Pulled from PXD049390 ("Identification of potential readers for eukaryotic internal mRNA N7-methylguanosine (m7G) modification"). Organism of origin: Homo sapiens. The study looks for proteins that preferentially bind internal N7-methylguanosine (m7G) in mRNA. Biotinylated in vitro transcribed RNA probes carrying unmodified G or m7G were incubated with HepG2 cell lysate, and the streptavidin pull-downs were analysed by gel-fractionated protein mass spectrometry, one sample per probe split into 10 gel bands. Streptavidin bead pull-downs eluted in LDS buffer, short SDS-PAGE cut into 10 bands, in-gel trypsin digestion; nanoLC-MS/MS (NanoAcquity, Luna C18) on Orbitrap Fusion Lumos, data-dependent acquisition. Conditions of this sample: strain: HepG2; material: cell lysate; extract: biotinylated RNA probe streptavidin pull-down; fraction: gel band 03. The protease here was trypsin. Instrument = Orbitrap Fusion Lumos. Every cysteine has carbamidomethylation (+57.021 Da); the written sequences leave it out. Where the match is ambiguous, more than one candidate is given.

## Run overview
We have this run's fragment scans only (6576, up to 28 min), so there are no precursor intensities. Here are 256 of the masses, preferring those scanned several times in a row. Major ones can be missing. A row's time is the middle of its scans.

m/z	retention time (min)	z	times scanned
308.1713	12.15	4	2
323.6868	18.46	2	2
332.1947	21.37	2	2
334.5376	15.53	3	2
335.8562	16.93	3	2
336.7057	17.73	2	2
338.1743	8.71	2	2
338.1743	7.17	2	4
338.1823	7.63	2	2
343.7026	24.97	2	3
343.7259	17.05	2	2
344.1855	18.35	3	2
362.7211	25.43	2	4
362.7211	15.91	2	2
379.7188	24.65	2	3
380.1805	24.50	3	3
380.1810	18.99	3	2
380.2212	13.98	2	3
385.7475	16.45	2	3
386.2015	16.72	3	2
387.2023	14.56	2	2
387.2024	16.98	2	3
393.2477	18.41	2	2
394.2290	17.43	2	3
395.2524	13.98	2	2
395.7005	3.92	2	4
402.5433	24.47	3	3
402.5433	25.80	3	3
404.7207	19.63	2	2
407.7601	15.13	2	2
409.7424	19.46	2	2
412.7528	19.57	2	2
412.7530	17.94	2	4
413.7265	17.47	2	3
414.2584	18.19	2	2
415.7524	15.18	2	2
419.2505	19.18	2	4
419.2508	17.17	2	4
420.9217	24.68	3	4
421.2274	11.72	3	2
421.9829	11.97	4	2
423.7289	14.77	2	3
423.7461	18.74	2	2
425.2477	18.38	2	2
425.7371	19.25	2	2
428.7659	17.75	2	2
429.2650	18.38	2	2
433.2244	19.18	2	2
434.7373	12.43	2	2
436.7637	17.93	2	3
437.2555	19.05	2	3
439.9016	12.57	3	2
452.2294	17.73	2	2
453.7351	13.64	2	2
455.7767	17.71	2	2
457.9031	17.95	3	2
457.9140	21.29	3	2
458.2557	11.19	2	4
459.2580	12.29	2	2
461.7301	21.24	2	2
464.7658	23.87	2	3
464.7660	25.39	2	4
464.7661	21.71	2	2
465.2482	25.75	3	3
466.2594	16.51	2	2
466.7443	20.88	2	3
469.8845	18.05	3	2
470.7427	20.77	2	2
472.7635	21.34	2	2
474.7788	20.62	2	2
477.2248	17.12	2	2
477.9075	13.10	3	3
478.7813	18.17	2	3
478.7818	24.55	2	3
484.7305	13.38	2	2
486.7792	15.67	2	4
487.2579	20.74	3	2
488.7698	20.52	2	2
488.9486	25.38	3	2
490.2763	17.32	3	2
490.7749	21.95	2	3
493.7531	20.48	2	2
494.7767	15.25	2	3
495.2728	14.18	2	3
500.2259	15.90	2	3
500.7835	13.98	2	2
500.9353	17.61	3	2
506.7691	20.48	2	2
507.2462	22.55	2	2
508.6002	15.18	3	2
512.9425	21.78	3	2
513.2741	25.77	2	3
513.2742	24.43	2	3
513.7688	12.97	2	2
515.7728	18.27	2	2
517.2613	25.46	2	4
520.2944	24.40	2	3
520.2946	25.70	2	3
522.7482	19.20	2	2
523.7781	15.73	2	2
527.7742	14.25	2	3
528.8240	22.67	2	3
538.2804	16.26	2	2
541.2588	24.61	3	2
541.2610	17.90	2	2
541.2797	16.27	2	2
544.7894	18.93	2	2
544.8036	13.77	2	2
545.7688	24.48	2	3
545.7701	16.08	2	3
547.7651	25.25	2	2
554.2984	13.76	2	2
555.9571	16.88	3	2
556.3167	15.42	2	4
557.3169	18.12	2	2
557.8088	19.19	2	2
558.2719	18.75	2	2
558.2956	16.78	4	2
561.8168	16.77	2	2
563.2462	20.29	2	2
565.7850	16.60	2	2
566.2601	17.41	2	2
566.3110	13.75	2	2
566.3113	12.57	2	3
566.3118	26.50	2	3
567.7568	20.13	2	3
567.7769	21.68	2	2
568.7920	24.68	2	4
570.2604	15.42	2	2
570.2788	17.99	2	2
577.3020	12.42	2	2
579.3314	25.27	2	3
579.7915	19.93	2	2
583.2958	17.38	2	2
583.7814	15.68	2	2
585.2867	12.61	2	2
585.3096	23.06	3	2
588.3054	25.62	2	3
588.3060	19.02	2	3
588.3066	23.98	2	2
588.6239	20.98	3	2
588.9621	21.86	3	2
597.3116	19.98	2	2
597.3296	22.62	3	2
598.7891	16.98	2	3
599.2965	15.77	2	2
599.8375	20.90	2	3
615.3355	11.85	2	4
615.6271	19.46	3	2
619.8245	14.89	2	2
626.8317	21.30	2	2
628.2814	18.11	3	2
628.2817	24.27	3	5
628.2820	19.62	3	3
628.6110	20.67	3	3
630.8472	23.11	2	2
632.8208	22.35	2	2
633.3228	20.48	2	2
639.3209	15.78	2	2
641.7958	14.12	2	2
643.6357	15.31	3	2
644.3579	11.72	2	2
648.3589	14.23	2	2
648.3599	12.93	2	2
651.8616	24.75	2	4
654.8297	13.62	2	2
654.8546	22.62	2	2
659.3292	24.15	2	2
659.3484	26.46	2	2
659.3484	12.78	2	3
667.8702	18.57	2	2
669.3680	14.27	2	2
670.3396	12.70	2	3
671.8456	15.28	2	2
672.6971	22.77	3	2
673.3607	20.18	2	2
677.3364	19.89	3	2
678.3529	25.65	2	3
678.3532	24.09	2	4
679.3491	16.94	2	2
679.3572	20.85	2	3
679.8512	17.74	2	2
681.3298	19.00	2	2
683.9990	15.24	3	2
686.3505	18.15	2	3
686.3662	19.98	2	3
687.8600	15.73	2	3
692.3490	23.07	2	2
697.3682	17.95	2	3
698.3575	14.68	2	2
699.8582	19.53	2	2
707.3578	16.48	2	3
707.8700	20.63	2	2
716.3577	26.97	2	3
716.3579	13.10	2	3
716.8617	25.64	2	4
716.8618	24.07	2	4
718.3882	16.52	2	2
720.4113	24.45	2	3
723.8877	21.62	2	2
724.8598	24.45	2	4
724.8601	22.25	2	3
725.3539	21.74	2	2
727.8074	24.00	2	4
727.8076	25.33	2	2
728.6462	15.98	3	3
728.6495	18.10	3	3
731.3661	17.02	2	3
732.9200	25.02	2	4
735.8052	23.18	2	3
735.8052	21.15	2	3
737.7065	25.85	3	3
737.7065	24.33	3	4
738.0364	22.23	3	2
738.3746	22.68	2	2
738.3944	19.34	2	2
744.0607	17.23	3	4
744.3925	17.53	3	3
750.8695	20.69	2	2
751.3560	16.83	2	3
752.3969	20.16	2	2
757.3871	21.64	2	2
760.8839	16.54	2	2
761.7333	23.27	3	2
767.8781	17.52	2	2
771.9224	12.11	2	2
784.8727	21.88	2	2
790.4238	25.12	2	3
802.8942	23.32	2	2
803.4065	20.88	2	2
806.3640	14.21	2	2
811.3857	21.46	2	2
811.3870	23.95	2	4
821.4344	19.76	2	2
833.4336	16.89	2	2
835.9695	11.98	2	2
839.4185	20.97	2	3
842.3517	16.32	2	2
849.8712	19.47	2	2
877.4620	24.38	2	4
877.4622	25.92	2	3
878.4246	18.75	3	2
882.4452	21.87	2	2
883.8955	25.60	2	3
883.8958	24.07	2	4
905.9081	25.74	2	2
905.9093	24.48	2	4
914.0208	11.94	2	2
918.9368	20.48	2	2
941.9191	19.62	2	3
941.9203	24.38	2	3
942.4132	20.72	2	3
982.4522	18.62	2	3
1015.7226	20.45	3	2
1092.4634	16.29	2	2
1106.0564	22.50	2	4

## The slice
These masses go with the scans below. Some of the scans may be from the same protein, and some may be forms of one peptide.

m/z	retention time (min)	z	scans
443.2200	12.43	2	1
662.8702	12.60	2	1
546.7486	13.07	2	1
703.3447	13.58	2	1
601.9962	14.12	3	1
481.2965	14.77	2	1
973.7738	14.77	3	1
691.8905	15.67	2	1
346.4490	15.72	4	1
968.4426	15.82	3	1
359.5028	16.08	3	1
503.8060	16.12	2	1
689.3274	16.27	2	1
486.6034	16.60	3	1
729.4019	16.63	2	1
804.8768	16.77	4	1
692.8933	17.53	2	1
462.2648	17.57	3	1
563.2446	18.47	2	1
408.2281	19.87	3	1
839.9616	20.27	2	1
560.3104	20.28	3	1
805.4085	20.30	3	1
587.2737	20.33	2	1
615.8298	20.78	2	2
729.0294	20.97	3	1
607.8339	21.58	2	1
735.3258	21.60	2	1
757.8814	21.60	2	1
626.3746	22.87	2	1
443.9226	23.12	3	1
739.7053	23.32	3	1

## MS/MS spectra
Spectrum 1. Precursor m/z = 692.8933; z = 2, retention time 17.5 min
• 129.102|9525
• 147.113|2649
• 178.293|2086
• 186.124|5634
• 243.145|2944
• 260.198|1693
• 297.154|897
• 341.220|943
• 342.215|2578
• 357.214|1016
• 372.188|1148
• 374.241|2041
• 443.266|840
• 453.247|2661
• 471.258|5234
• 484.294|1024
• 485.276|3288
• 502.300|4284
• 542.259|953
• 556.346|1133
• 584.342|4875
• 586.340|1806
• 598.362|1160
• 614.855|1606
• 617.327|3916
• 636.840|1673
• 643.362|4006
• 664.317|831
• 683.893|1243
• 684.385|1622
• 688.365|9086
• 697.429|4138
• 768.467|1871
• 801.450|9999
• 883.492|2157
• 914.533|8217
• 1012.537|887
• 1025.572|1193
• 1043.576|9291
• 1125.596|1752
Peaks accounted for:
129.102  a2
147.113  y1
186.124  a3
243.145  int. GGK
260.198  y2
342.215  b4
357.214  y3-NH3
372.188  int. GGKE
374.241  y3
443.266  a5
453.247  b5-H2O
471.258  b5
484.294  y4-H2O
485.276  y4-NH3
502.300  y4
556.346  a6
584.342  b6
586.340  y10^2
614.855  y11^2
617.327  y5
643.362  y12^2
683.893  prec-H2O^2
684.385  prec-NH3^2
688.365  y6
697.429  b7
768.467  b8
801.450  y7
883.492  b9
914.533  y8
1025.572  y9-H2O
1043.576  y9
1125.596  b11
Peptide call: VGGKELLADQNLK (99%)

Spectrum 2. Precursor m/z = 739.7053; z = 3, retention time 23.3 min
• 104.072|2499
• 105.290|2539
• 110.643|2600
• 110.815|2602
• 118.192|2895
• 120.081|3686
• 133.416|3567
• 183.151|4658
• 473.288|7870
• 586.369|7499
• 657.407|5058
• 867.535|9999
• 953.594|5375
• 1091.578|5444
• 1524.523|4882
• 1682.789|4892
Peaks accounted for:
473.288  y4
586.369  y5
657.407  y6
867.535  y8
Peptide call: SSLPSQDAM(ox)LCSGPLAIIQGR (60%) / none of these (40%)

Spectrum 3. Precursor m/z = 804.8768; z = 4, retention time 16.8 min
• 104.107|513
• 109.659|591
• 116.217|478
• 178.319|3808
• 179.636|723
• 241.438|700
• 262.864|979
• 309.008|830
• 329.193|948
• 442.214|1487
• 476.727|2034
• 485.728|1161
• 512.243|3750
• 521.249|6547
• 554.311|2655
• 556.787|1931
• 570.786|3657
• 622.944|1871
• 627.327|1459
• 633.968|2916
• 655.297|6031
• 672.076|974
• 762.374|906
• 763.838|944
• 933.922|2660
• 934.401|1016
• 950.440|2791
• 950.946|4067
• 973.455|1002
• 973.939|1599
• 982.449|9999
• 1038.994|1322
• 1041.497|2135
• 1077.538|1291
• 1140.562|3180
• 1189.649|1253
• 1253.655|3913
Peaks accounted for:
329.193  y3
442.214  b7^2
476.727  b8-H2O^2
485.728  b8^2
512.243  b9-H2O^2
521.249  b9^2
554.311  y5
570.786  b10^2
622.944  y18^3
627.327  b11^2
655.297  y19^3
933.922  y18^2
950.440  y19-CH4SO^2
950.946  y19-CH4SO^2+i
973.455  y19-H2O^2
973.939  y19-NH3^2
982.449  y19^2
1038.994  y20^2
1041.497  b9
1140.562  b10
1189.649  b11-CH4SO
1253.655  b11
Peptide call: AHREM(ox)LESAVLPPEDM(ox)SQSGPSGSHPQGPR (90%)

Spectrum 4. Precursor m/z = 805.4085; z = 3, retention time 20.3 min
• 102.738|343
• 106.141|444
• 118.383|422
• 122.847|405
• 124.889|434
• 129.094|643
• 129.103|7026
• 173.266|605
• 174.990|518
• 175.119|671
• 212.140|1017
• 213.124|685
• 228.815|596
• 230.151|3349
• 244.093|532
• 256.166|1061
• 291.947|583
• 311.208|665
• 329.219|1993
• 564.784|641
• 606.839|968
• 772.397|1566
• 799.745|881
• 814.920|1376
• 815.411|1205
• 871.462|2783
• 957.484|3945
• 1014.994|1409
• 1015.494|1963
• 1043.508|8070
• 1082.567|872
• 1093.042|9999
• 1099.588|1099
Peaks accounted for:
175.119  y1
212.140  b2-H2O
213.124  b2-NH3
230.151  b2
244.093  int. EN
311.208  b3-H2O
329.219  b3
606.839  y10^2
814.920  y14^2
871.462  y15^2
957.484  y17^2
1014.994  y18^2
1015.494  y18^2+i
1043.508  y19^2
1082.567  y9-NH3
1093.042  y20^2
1099.588  y9
Peptide call: TKVGDGDLSAEEIPENEVSLRR (90%)

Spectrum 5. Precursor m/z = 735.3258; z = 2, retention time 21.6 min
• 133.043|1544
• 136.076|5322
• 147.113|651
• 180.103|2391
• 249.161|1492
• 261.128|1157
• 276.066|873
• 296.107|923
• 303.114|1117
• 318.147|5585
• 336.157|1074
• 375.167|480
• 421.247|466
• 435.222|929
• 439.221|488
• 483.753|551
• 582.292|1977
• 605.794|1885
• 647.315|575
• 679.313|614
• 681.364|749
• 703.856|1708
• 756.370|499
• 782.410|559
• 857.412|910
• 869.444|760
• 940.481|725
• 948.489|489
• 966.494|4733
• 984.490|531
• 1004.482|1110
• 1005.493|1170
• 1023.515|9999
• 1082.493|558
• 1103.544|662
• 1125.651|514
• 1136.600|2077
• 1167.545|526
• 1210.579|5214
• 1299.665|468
Peaks accounted for:
133.043  imm. C(cam)
136.076  imm. Y
147.113  y1
303.114  b3
439.221  y3
756.370  y6
857.412  y7
940.481  y8-CH4SO
1004.482  y8
1005.493  y8+i
1103.544  y9-CH4SO
1167.545  y9
Peptide call: AACYFTM(ox)GLYEK (99%)

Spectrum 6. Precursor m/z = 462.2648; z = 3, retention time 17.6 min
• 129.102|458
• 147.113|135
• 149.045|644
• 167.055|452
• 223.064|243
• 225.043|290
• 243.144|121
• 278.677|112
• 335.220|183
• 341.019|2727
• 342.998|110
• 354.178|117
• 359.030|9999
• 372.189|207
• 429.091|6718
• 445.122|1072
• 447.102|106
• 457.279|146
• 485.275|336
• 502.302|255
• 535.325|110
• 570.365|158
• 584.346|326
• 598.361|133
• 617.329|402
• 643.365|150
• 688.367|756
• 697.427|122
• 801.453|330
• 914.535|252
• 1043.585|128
Same neutral mass as scan 1, at another charge and at about the same time. Shared peaks include scan 1's y1, y4, y5, y6, y7, y8, y9 and y12^2.
Peaks accounted for:
129.102  a2
147.113  y1
243.144  y4-NH3^2
485.275  y4-NH3
502.302  y4
584.346  b6
617.329  y5
643.365  y12^2
688.367  y6
697.427  b7
801.453  y7
914.535  y8
1043.585  y9
Peptide call: VGGKELLADQNLK (90%)

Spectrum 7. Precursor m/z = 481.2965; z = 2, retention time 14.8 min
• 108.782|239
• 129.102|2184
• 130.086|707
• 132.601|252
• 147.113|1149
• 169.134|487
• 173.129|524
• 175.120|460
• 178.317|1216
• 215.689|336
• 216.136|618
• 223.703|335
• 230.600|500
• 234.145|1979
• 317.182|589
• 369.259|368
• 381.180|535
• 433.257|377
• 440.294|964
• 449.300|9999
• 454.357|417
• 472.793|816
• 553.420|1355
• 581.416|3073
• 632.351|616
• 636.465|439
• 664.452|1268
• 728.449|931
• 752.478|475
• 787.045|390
Peaks accounted for:
129.102  y1-H2O
130.086  y1-NH3
147.113  y1
216.136  y2-H2O
234.145  y2
317.182  y3-CH4SO
369.259  b3
381.180  y3
449.300  prec-CH4SO^2
553.420  a5
581.416  b5
664.452  b6-CH4SO
728.449  b6
Peptide call: RVLLVM(ox)SK (98%)

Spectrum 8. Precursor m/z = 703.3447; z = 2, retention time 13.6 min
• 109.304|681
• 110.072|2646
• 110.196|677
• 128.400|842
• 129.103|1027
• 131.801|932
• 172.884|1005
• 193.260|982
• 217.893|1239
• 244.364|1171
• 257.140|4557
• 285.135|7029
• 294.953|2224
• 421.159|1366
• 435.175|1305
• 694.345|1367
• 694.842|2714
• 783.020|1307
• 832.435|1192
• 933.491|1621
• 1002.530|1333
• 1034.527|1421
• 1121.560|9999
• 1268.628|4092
Peaks accounted for:
110.072  imm. H
257.140  a2
285.135  b2
694.345  prec-H2O^2
832.435  y7
1034.527  y9
1121.560  y10
1268.628  y11
Peptide call: HFSTTTNNIQSR (90%)

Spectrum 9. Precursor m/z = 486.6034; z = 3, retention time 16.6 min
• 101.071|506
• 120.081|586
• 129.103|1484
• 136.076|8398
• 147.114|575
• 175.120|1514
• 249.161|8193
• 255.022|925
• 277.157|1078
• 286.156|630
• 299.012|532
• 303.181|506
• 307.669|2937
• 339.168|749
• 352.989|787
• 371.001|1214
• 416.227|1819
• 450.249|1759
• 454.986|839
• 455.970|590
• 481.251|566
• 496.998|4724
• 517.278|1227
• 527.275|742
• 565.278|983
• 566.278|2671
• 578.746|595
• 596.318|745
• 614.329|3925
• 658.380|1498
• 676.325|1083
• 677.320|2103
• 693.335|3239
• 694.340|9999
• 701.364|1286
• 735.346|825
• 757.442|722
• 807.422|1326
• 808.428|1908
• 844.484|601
Peaks accounted for:
175.120  y1
307.669  y6^2
416.227  y4
517.278  y5
596.318  y6-H2O
614.329  y6
658.380  b6
701.364  y7
757.442  b7
844.484  b8
Peptide call: TDKSILVSPTGPSR (90%)

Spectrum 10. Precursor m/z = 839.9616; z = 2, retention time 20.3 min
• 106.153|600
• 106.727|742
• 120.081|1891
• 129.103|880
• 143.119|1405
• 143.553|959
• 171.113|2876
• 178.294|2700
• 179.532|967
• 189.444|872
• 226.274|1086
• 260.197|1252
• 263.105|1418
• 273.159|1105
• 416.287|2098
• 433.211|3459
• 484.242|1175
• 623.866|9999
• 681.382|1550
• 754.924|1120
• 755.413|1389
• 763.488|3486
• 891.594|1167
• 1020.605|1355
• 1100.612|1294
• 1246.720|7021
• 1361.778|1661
Peaks accounted for:
120.081  imm. F
129.103  y1-H2O
143.119  a2
171.113  b2
260.197  y2
263.105  int. FD
416.287  y4
433.211  b4
484.242  int. PEQ(deam)K
623.866  y11^2
681.382  y12^2
763.488  y7
891.594  y8
1020.605  y9
1246.720  y11
Peptide call: VAFDPEQ(deam)KPLHGVLK (95%)

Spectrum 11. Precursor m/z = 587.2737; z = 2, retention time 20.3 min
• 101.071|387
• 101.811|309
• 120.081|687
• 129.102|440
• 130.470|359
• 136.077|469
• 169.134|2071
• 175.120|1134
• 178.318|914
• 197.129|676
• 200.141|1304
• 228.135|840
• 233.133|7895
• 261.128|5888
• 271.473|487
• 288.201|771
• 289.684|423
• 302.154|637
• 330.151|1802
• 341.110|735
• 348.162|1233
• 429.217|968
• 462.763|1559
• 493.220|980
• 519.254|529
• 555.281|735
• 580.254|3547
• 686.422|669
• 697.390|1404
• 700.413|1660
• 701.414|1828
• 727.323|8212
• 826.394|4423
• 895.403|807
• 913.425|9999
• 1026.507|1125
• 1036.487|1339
Peaks accounted for:
120.081  imm. F
175.120  y1
197.129  b2-CH4SO
233.133  a2
261.128  b2
330.151  b3-H2O
348.162  b3
429.217  b4-H2O
493.220  y4
555.281  prec-CH4SO^2
580.254  y5
727.323  y6
826.394  y7
913.425  y8
1026.507  y9
Peptide call: M(ox)LSVFSTCGR (99%)

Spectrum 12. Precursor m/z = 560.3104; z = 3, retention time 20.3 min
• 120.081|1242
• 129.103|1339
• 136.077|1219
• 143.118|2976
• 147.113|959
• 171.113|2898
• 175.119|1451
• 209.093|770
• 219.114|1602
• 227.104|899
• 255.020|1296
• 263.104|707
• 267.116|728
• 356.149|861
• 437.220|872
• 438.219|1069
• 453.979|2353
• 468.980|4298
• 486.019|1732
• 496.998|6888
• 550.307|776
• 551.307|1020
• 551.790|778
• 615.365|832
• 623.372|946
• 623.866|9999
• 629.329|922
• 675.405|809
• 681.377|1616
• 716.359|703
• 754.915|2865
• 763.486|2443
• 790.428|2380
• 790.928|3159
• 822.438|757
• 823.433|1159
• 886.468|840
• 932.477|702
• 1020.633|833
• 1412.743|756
Same neutral mass as scan 10, in a different charge state and at about the same time. Recurring here: scan 10's b2, y7, y11^2 and y12^2.
Peaks accounted for:
120.081  imm. F
129.103  y1-H2O
143.118  a2
147.113  y1
171.113  b2
209.093  int. PE-H2O
219.114  int. AF
227.104  int. PE
263.104  int. FD
356.149  int. PEQ(deam)
623.866  y11^2
681.377  y12^2
754.915  y13^2
763.486  y7
790.428  y14^2
790.928  y14^2+i
1020.633  y9
Peptide call: VAFDPEQ(deam)KPLHGVLK (98%)

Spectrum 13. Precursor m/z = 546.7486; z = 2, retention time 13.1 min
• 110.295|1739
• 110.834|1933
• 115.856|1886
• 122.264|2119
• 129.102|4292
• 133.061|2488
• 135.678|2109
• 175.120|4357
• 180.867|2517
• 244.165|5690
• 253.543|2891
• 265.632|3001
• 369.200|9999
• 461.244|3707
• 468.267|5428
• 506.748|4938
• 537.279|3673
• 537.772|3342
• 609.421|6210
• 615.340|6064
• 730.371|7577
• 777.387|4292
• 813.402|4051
Peaks accounted for:
175.120  y1
369.200  y3
468.267  y4
615.340  y5
730.371  y6
813.402  y7-CH4SO
Peptide call: TNM(ox)DFVGHR (99%)

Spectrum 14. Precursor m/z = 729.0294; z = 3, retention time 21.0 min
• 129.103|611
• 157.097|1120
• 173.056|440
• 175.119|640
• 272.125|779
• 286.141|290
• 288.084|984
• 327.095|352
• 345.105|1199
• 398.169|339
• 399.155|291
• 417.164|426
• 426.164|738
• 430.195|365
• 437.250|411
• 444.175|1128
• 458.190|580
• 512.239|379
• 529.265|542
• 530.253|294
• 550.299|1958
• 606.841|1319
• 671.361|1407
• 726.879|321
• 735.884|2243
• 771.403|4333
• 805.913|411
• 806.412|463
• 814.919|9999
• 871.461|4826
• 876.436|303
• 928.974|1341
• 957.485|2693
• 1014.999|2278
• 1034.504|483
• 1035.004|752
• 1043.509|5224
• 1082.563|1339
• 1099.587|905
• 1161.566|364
Compared with scan 4, the neutral mass is about 229.14 Da lighter. Recurring here: scan 4's y1, y9, y10^2, y14^2, y15^2, y17^2, y18^2 and y19^2.
Peaks accounted for:
129.103  a2
157.097  b2
173.056  int. GD
175.119  y1
272.125  b3
286.141  int. GDL
288.084  int. DGD
345.105  int. GDGD
417.164  int. SAEE
426.164  b5-H2O
430.195  int. NEVS
437.250  y7^2
444.175  b5
550.299  y9^2
606.841  y10^2
671.361  y11^2
726.879  y12-H2O^2
735.884  y12^2
771.403  y13^2
805.913  y14-H2O^2
806.412  y14-NH3^2
814.919  y14^2
871.461  y15^2
928.974  y16^2
957.485  y17^2
1014.999  y18^2
1034.504  y19-H2O^2
1035.004  y19-NH3^2
1043.509  y19^2
1082.563  y9-NH3
1099.587  y9
Peptide call: VGDGDLSAEEIPENEVSLRR (99%)

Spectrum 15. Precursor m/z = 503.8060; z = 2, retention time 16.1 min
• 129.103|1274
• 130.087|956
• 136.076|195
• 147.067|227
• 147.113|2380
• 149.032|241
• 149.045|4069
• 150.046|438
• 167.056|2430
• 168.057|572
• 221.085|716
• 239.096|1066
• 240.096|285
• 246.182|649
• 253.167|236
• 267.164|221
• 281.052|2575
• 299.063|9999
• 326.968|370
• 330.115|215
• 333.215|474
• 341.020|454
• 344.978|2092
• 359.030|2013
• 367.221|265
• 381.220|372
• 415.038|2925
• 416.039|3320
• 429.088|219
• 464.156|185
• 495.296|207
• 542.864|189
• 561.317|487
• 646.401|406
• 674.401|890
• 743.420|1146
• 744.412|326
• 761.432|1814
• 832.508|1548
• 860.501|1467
Peaks accounted for:
129.103  y1-H2O
130.087  y1-NH3
136.076  imm. Y
147.113  y1
246.182  y2
253.167  b2-NH3
333.215  y3
381.220  b6^2
495.296  prec-NH3^2
561.317  b4
646.401  a5
674.401  b5
743.420  b6-H2O
744.412  b6-NH3
761.432  b6
832.508  a7
860.501  b7
Peptide call: LRQYISVK (80%) / none of these (20%)

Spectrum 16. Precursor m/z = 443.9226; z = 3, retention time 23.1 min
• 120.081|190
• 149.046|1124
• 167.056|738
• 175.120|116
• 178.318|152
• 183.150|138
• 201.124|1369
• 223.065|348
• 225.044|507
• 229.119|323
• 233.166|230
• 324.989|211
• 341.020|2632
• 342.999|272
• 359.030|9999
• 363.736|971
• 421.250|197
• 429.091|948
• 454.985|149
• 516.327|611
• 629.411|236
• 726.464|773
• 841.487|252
Peaks accounted for:
120.081  imm. F
175.120  y1
201.124  a2
229.119  b2
363.736  y7^2
421.250  y8^2
516.327  y5
629.411  y6
726.464  y7
841.487  y8
Peptide call: DLLFDPLGGVKR (99%)

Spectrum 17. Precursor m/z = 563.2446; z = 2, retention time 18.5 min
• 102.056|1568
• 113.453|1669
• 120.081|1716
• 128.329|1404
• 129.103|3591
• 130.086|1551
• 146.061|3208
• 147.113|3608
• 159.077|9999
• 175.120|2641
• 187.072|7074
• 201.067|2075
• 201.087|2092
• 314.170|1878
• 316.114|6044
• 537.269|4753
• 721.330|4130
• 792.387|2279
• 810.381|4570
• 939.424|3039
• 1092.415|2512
Peaks accounted for: none made
Peptide call: no reliable match

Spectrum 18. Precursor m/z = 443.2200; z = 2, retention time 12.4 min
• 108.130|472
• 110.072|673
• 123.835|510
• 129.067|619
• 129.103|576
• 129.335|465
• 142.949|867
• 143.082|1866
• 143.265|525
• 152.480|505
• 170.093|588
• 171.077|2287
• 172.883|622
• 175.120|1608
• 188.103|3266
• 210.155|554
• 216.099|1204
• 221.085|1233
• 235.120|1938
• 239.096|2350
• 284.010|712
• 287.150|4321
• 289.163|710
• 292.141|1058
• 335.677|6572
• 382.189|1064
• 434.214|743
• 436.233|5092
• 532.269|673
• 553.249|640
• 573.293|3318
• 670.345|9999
Peaks accounted for:
110.072  imm. H
175.120  y1
188.103  a2
216.099  b2
235.120  int. PH
287.150  y4^2
289.163  y2
335.677  y5^2
382.189  int. PHF
434.214  prec-H2O^2
436.233  y3
573.293  y4
670.345  y5
Peptide call: NTPHFNR (99%)

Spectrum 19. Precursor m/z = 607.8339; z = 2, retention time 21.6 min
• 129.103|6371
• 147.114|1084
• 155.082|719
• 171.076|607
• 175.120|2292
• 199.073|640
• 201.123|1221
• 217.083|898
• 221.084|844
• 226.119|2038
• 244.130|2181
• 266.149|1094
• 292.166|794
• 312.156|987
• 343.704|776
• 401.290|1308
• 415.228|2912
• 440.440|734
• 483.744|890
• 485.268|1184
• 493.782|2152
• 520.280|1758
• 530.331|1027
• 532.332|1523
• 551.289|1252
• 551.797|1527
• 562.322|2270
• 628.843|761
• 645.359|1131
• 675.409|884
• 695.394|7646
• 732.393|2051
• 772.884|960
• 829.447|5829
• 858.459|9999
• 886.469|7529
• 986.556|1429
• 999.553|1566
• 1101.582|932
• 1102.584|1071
Peaks accounted for:
175.120  y1
201.123  a2
401.290  y3
485.268  y7-NH3^2
493.782  y7^2
520.280  b4
532.332  y4
695.394  y5
858.459  y6
986.556  y7
1101.582  y8
1102.584  y8+i
Peptide call: LDKYYMLIR (99%)

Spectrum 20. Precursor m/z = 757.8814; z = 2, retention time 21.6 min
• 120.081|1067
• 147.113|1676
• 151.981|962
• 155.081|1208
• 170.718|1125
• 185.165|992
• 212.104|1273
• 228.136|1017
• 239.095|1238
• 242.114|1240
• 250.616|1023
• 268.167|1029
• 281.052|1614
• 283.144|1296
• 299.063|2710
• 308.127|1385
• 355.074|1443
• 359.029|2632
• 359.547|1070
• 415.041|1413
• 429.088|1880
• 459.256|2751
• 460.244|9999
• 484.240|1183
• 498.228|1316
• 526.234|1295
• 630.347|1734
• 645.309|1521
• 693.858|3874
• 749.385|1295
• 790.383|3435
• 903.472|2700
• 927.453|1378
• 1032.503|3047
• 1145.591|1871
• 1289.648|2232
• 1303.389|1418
Peaks accounted for:
147.113  y1
155.081  int. GP
212.104  int. GPG
242.114  int. PGS
268.167  int. GLP
283.144  b4
460.244  y4
484.240  int. PGSLE
630.347  y6
693.858  y13^2
749.385  prec-NH3^2
790.383  y7
903.472  y8
1032.503  y9
1145.591  y10
1289.648  y12
Peptide call: AGPGSLELCGLPSQ(deam)K (95%)

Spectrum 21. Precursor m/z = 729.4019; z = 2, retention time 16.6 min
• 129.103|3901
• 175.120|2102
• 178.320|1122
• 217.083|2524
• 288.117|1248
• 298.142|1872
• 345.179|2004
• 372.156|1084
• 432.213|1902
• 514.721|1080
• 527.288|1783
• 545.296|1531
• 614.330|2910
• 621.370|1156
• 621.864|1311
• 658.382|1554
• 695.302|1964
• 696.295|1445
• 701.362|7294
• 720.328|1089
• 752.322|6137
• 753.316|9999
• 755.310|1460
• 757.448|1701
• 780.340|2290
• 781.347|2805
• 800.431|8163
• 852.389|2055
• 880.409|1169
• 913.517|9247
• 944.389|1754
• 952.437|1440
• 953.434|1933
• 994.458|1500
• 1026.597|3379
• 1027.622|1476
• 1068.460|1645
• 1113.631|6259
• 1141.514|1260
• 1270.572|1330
The same neutral mass as scan 9, at another charge and at about the same time. Shared peaks include scan 9's b6, b7, y1, y6 and y7.
Peaks accounted for:
175.120  y1
217.083  b2
345.179  b3
432.213  b4
527.288  b5-H2O
545.296  b5
614.330  y6
621.370  y12^2
658.382  b6
701.362  y7
757.448  b7
800.431  y8
913.517  y9
1026.597  y10
1113.631  y11
Peptide call: TDKSILVSPTGPSR (99%)
Apparently also in the isolation window: AGNEKEEGETADTVGCCSLR (3+, m/z 728.32): b4 372.156, y5 695.302, y6 752.322, y8 952.437

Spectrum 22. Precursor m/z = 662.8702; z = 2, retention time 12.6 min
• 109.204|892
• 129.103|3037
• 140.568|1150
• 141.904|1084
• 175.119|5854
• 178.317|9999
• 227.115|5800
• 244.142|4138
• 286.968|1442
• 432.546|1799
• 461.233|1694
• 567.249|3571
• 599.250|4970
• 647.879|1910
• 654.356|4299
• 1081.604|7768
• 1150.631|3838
Peaks accounted for: none made
Peptide call: unknown

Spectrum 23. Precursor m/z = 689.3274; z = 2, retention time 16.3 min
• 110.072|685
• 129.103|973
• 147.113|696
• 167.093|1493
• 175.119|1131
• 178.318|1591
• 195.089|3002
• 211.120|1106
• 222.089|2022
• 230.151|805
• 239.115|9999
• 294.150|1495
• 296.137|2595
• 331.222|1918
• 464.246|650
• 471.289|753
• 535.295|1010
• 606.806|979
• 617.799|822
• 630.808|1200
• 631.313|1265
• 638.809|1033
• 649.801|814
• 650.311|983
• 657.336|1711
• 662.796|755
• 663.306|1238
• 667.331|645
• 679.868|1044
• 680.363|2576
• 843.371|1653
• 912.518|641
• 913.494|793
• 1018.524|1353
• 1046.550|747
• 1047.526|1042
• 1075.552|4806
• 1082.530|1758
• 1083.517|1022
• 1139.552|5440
Peaks accounted for:
110.072  imm. H
129.103  y1-H2O
147.113  y1
167.093  int. HG-CO
195.089  int. HG
211.120  a2
230.151  y2-CH4SO
239.115  b2
294.150  y2
296.137  b3
535.295  y4
606.806  y11-CH4SO^2
638.809  y11^2
657.336  prec-CH4SO^2
843.371  b8
1018.524  y9-CH4SO
1075.552  y10-CH4SO
1082.530  y9
1139.552  y10
Peptide call: THGPSTFDLQM(ox)K (99%)

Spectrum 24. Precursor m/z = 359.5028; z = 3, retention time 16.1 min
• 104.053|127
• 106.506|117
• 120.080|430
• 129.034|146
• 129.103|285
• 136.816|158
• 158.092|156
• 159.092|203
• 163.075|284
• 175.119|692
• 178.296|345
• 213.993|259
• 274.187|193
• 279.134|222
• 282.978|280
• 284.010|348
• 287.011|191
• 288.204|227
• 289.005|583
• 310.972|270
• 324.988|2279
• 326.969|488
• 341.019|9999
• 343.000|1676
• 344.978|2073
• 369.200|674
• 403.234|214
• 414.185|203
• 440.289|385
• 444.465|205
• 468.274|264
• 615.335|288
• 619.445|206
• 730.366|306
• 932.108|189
Against scan 13, this peptide measures about 16.00 Da lighter. Shared peaks include scan 13's y1, y3, y4, y5 and y6.
Peaks accounted for:
104.053  imm. M
120.080  imm. F
158.092  y1-NH3
175.119  y1
369.200  y3
468.274  y4
615.335  y5
730.366  y6
Peptide call: TNMDFVGHR (90%)

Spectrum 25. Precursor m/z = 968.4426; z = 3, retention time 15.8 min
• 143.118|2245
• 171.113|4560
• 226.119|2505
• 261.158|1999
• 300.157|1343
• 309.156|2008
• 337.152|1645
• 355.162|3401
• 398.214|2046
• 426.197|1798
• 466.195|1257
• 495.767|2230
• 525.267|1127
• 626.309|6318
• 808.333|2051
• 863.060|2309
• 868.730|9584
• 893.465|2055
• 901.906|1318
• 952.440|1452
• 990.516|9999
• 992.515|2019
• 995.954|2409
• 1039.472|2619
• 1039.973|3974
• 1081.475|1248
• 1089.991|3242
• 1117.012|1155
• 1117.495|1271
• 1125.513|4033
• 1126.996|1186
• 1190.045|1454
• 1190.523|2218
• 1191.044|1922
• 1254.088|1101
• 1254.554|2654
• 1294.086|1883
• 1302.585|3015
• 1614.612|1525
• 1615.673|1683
Peaks accounted for:
143.118  a2
171.113  b2
226.119  int. PGA
261.158  y2
300.157  b3
355.162  int. AEPG
398.214  y3
426.197  int. PGAEA
495.767  y9^2
525.267  b6
626.309  y5
868.730  y26^3
893.465  y8
901.906  y17^2
952.440  y18^2
990.516  y9
995.954  y19^2
1039.472  y20^2
1039.973  y20^2+i
1081.475  y21-NH3^2
1089.991  b23^2
1117.012  y22-NH3^2
1125.513  y22^2
1190.045  y23^2
1294.086  y26-NH3^2
1302.585  y26^2
Peptide call: VAEPGAEATSSTGEESGSEHPPAVPMHNK (99%)

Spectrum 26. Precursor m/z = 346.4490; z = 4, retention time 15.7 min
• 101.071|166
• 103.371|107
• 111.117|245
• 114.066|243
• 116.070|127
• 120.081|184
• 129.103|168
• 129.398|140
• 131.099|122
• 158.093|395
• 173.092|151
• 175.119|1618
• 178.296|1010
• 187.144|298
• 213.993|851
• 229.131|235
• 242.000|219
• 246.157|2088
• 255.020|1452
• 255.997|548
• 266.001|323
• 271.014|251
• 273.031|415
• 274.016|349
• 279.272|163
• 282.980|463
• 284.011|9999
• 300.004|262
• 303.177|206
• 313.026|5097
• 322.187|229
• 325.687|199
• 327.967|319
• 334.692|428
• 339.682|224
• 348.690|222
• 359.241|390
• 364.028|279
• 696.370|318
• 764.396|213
Peaks accounted for:
101.071  imm. Q
158.093  y1-NH3
173.092  b3^2
175.119  y1
229.131  y2-NH3
246.157  y2
339.682  b6-H2O^2
348.690  b6^2
359.241  y3
696.370  b6
Peptide call: TKDHTLVQTIAR (90%)

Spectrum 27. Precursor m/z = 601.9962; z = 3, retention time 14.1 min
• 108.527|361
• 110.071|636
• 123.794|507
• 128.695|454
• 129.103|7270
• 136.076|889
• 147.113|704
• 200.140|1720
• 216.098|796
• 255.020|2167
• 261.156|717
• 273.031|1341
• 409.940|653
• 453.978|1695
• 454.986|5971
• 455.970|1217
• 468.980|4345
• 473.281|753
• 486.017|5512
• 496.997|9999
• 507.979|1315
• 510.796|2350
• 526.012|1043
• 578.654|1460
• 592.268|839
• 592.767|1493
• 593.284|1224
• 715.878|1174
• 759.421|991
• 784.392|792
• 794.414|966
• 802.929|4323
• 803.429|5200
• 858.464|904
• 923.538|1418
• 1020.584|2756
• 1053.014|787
Peaks accounted for:
110.071  imm. H
129.103  y1-H2O
147.113  y1
200.140  b2
261.156  y2
510.796  y10^2
715.878  b15^2
759.421  y15^2
784.392  b8
794.414  y16-NH3^2
802.929  y16^2
803.429  y16^2+i
858.464  y17-NH3^2
923.538  y9
1020.584  y10
Peptide call: AKSSTATHPPGPAVQLNK (90%)

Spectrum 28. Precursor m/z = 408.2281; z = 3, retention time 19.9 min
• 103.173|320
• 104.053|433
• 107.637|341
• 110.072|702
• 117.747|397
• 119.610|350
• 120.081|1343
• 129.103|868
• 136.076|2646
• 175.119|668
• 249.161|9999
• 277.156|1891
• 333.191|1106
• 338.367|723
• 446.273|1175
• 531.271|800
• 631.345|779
Peaks accounted for:
120.081  imm. F
136.076  imm. Y
175.119  y1
333.191  y3
446.273  y4
531.271  b4
Peptide call: NRPYVFLSAR (90%)

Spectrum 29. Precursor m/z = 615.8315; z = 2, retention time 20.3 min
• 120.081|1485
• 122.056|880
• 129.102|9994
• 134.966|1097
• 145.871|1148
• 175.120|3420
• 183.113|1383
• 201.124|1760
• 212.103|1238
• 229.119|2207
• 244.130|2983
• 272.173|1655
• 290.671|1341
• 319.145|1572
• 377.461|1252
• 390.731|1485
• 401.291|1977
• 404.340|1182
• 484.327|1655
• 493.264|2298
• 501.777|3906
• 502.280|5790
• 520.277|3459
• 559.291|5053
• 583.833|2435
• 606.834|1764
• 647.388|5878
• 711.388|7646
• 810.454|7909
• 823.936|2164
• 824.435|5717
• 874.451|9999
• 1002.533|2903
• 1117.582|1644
Compared with scan 19, this peptide measures about 16.00 Da heavier. The peaks in common include scan 19's b4, y1 and y3. Shifted by that mass, divided by the ion's charge: that scan's y5 to 711.388, y6 to 874.451, y7^2 to 501.777, y8 to 1117.582.
Peaks accounted for:
175.120  y1
201.124  a2
229.119  b2
244.130  int. DK
401.291  y3
484.327  y4-CH4SO
493.264  y7-NH3^2
501.777  y7^2
520.277  b4
559.291  y8^2
583.833  prec-CH4SO^2
647.388  y5-CH4SO
711.388  y5
810.454  y6-CH4SO
874.451  y6
1117.582  y8
Peptide call: LDKYYM(ox)LIR (99%)

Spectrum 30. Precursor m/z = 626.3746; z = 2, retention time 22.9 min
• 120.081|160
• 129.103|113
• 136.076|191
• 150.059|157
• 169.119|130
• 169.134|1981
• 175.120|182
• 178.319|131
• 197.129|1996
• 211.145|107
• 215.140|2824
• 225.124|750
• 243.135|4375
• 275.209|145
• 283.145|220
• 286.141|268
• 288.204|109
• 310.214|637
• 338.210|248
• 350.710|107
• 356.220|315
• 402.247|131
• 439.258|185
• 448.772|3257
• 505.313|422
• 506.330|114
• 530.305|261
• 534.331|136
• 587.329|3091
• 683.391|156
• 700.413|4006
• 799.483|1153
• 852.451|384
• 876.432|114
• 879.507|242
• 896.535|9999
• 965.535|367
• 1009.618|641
Peaks accounted for:
169.134  int. PV-CO
175.120  y1
197.129  int. PV
211.145  int. LP
215.140  a2
225.124  b2-H2O
243.135  b2
288.204  y2
310.214  int. LPV
338.210  b3-H2O
350.710  y6^2
356.220  b3
402.247  y3
448.772  y8^2
505.313  y9^2
530.305  y4
534.331  b5-H2O
587.329  y5
683.391  y6-NH3
700.413  y6
799.483  y7
879.507  y8-NH3
896.535  y8
1009.618  y9
Peptide call: ELLPVIGQNLR (99%)

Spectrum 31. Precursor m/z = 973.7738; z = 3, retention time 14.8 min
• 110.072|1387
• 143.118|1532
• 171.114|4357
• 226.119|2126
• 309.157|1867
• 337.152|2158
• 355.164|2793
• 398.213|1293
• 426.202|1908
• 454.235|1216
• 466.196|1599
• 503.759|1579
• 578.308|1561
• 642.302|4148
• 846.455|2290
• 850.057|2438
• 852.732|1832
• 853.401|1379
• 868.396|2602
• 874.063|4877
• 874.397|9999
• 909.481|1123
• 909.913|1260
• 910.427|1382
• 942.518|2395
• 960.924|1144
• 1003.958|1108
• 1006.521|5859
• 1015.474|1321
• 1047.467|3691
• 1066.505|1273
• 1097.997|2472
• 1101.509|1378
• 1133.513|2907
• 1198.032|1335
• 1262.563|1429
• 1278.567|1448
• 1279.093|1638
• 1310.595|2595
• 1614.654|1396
Compared with scan 25, the neutral mass is about 15.99 Da heavier. Recurring here: scan 25's b2 and y3. Moved by the same mass, divided by the ion's charge: that scan's y5 to 642.302, y9 to 1006.521, y9^2 to 503.759, y17^2 to 909.913, y19^2 to 1003.958.
Peaks accounted for:
110.072  imm. H
143.118  a2
171.114  b2
226.119  int. PGA
355.164  int. AEPG
398.213  y3
426.202  int. PGAEA
454.235  b5
503.759  y9^2
578.308  y5-CH4SO
642.302  y5
874.063  y26^3
874.397  y26^3+i
909.481  y8
909.913  y17^2
942.518  y9-CH4SO
1003.958  y19^2
1006.521  y9
1015.474  y20-CH4SO^2
1047.467  y20^2
1097.997  y21^2
1101.509  b12
1133.513  y22^2
1198.032  y23^2
1310.595  y26^2
Peptide call: VAEPGAEATSSTGEESGSEHPPAVPM(ox)HNK (90%)

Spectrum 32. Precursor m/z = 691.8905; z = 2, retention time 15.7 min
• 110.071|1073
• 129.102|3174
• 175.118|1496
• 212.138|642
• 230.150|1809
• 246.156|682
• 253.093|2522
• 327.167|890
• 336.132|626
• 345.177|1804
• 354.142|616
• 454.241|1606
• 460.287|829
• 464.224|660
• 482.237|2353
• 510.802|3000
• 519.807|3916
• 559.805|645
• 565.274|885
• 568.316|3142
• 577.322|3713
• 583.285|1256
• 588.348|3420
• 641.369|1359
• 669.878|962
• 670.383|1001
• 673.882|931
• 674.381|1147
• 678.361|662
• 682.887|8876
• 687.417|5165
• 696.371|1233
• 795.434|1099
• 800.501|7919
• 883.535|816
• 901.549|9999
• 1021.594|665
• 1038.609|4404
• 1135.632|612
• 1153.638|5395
The same neutral mass as scan 26, at another charge and at about the same time. Recurring here: that scan's b6, y1 and y2.
Peaks accounted for:
110.071  imm. H
175.118  y1
212.138  b2-H2O
230.150  b2
246.156  y2
253.093  int. DH
327.167  b3-H2O
336.132  int. DHT-H2O
345.177  b3
354.142  int. DHT
454.241  a4
460.287  y4
464.224  b4-H2O
482.237  b4
510.802  y9-H2O^2
519.807  y9^2
565.274  b5-H2O
568.316  y10-H2O^2
577.322  y10^2
583.285  b5
588.348  y5
641.369  y11^2
678.361  b6-H2O
682.887  prec-H2O^2
687.417  y6
696.371  b6
795.434  b7
800.501  y7
883.535  y8-H2O
901.549  y8
1038.609  y9
1135.632  y10-H2O
1153.638  y10
Peptide call: TKDHTLVQTIAR (99%)

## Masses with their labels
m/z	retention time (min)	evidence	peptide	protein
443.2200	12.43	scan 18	NTPHFNR	RRP1B
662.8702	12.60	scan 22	unassigned	-
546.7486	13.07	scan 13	TNM(ox)DFVGHR	HIRA
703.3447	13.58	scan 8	HFSTTTNNIQSR	TAF6
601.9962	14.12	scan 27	AKSSTATHPPGPAVQLNK	RRP1B
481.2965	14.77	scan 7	RVLLVM(ox)SK	ZC3H7B
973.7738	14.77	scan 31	VAEPGAEATSSTGEESGSEHPPAVPM(ox)HNK	RRP1B
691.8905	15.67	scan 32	TKDHTLVQTIAR	RRP1B
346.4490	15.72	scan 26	TKDHTLVQTIAR	RRP1B
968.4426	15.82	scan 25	VAEPGAEATSSTGEESGSEHPPAVPMHNK	RRP1B
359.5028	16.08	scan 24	TNMDFVGHR	HIRA
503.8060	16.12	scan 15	LRQYISVK (uncertain)	RRP1B, if the peptide is right
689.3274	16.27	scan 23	THGPSTFDLQM(ox)K	ZC3H7B
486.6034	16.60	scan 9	TDKSILVSPTGPSR	RRP1B
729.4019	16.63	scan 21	TDKSILVSPTGPSR	RRP1B
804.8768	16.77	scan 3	AHREM(ox)LESAVLPPEDM(ox)SQSGPSGSHPQGPR	RRP1B
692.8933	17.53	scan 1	VGGKELLADQNLK	RRP1B
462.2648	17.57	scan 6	VGGKELLADQNLK	RRP1B
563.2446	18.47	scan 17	unassigned	-
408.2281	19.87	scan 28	NRPYVFLSAR	AGTPBP1
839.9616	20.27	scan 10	VAFDPEQ(deam)KPLHGVLK	RRP1B
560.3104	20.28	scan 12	VAFDPEQ(deam)KPLHGVLK	RRP1B
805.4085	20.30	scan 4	TKVGDGDLSAEEIPENEVSLRR	RRP1B
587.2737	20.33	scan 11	M(ox)LSVFSTCGR	HIRA
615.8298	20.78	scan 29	LDKYYM(ox)LIR	RRP1B
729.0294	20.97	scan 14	VGDGDLSAEEIPENEVSLRR	RRP1B
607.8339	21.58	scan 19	LDKYYMLIR	RRP1B
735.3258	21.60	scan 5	AACYFTM(ox)GLYEK	ZC3H7B
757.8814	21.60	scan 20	AGPGSLELCGLPSQ(deam)K	RRP1B
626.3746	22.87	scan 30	ELLPVIGQNLR	HIRA
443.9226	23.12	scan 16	DLLFDPLGGVKR	ZC3H7B
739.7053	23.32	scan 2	SSLPSQDAM(ox)LCSGPLAIIQGR (uncertain)	HIRA, if the peptide is right

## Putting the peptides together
- Scans 1, 3, 4, 6, 9, 10, 12, 14, 18, 19, 20, 21, 25, 26, 27, 29, 31 and 32: 12 peptides of Ribosomal RNA processing protein 1 homolog B (RRP1B, Q14684). These scans cover residues 114-122, 179-191, 203-214, 237-258, 315-321, 443-471, 482-511, 575-589, 659-676 and 699-727 of its 758 residues. Scan 15 may belong here too.
- Scans 5, 7, 16 and 23: 4 peptides of Zinc finger CCCH domain-containing protein 7B (ZC3H7B, Q9UGR2). These scans cover residues 89-100, 523-534, 683-694 and 729-736 of its 977 residues.
- Scans 11, 13, 24 and 30: 3 peptides of Protein HIRA (HIRA, P54198). These scans cover residues 260-268, 756-765 and 989-999 of its 1017 residues. Scan 2 may belong here too.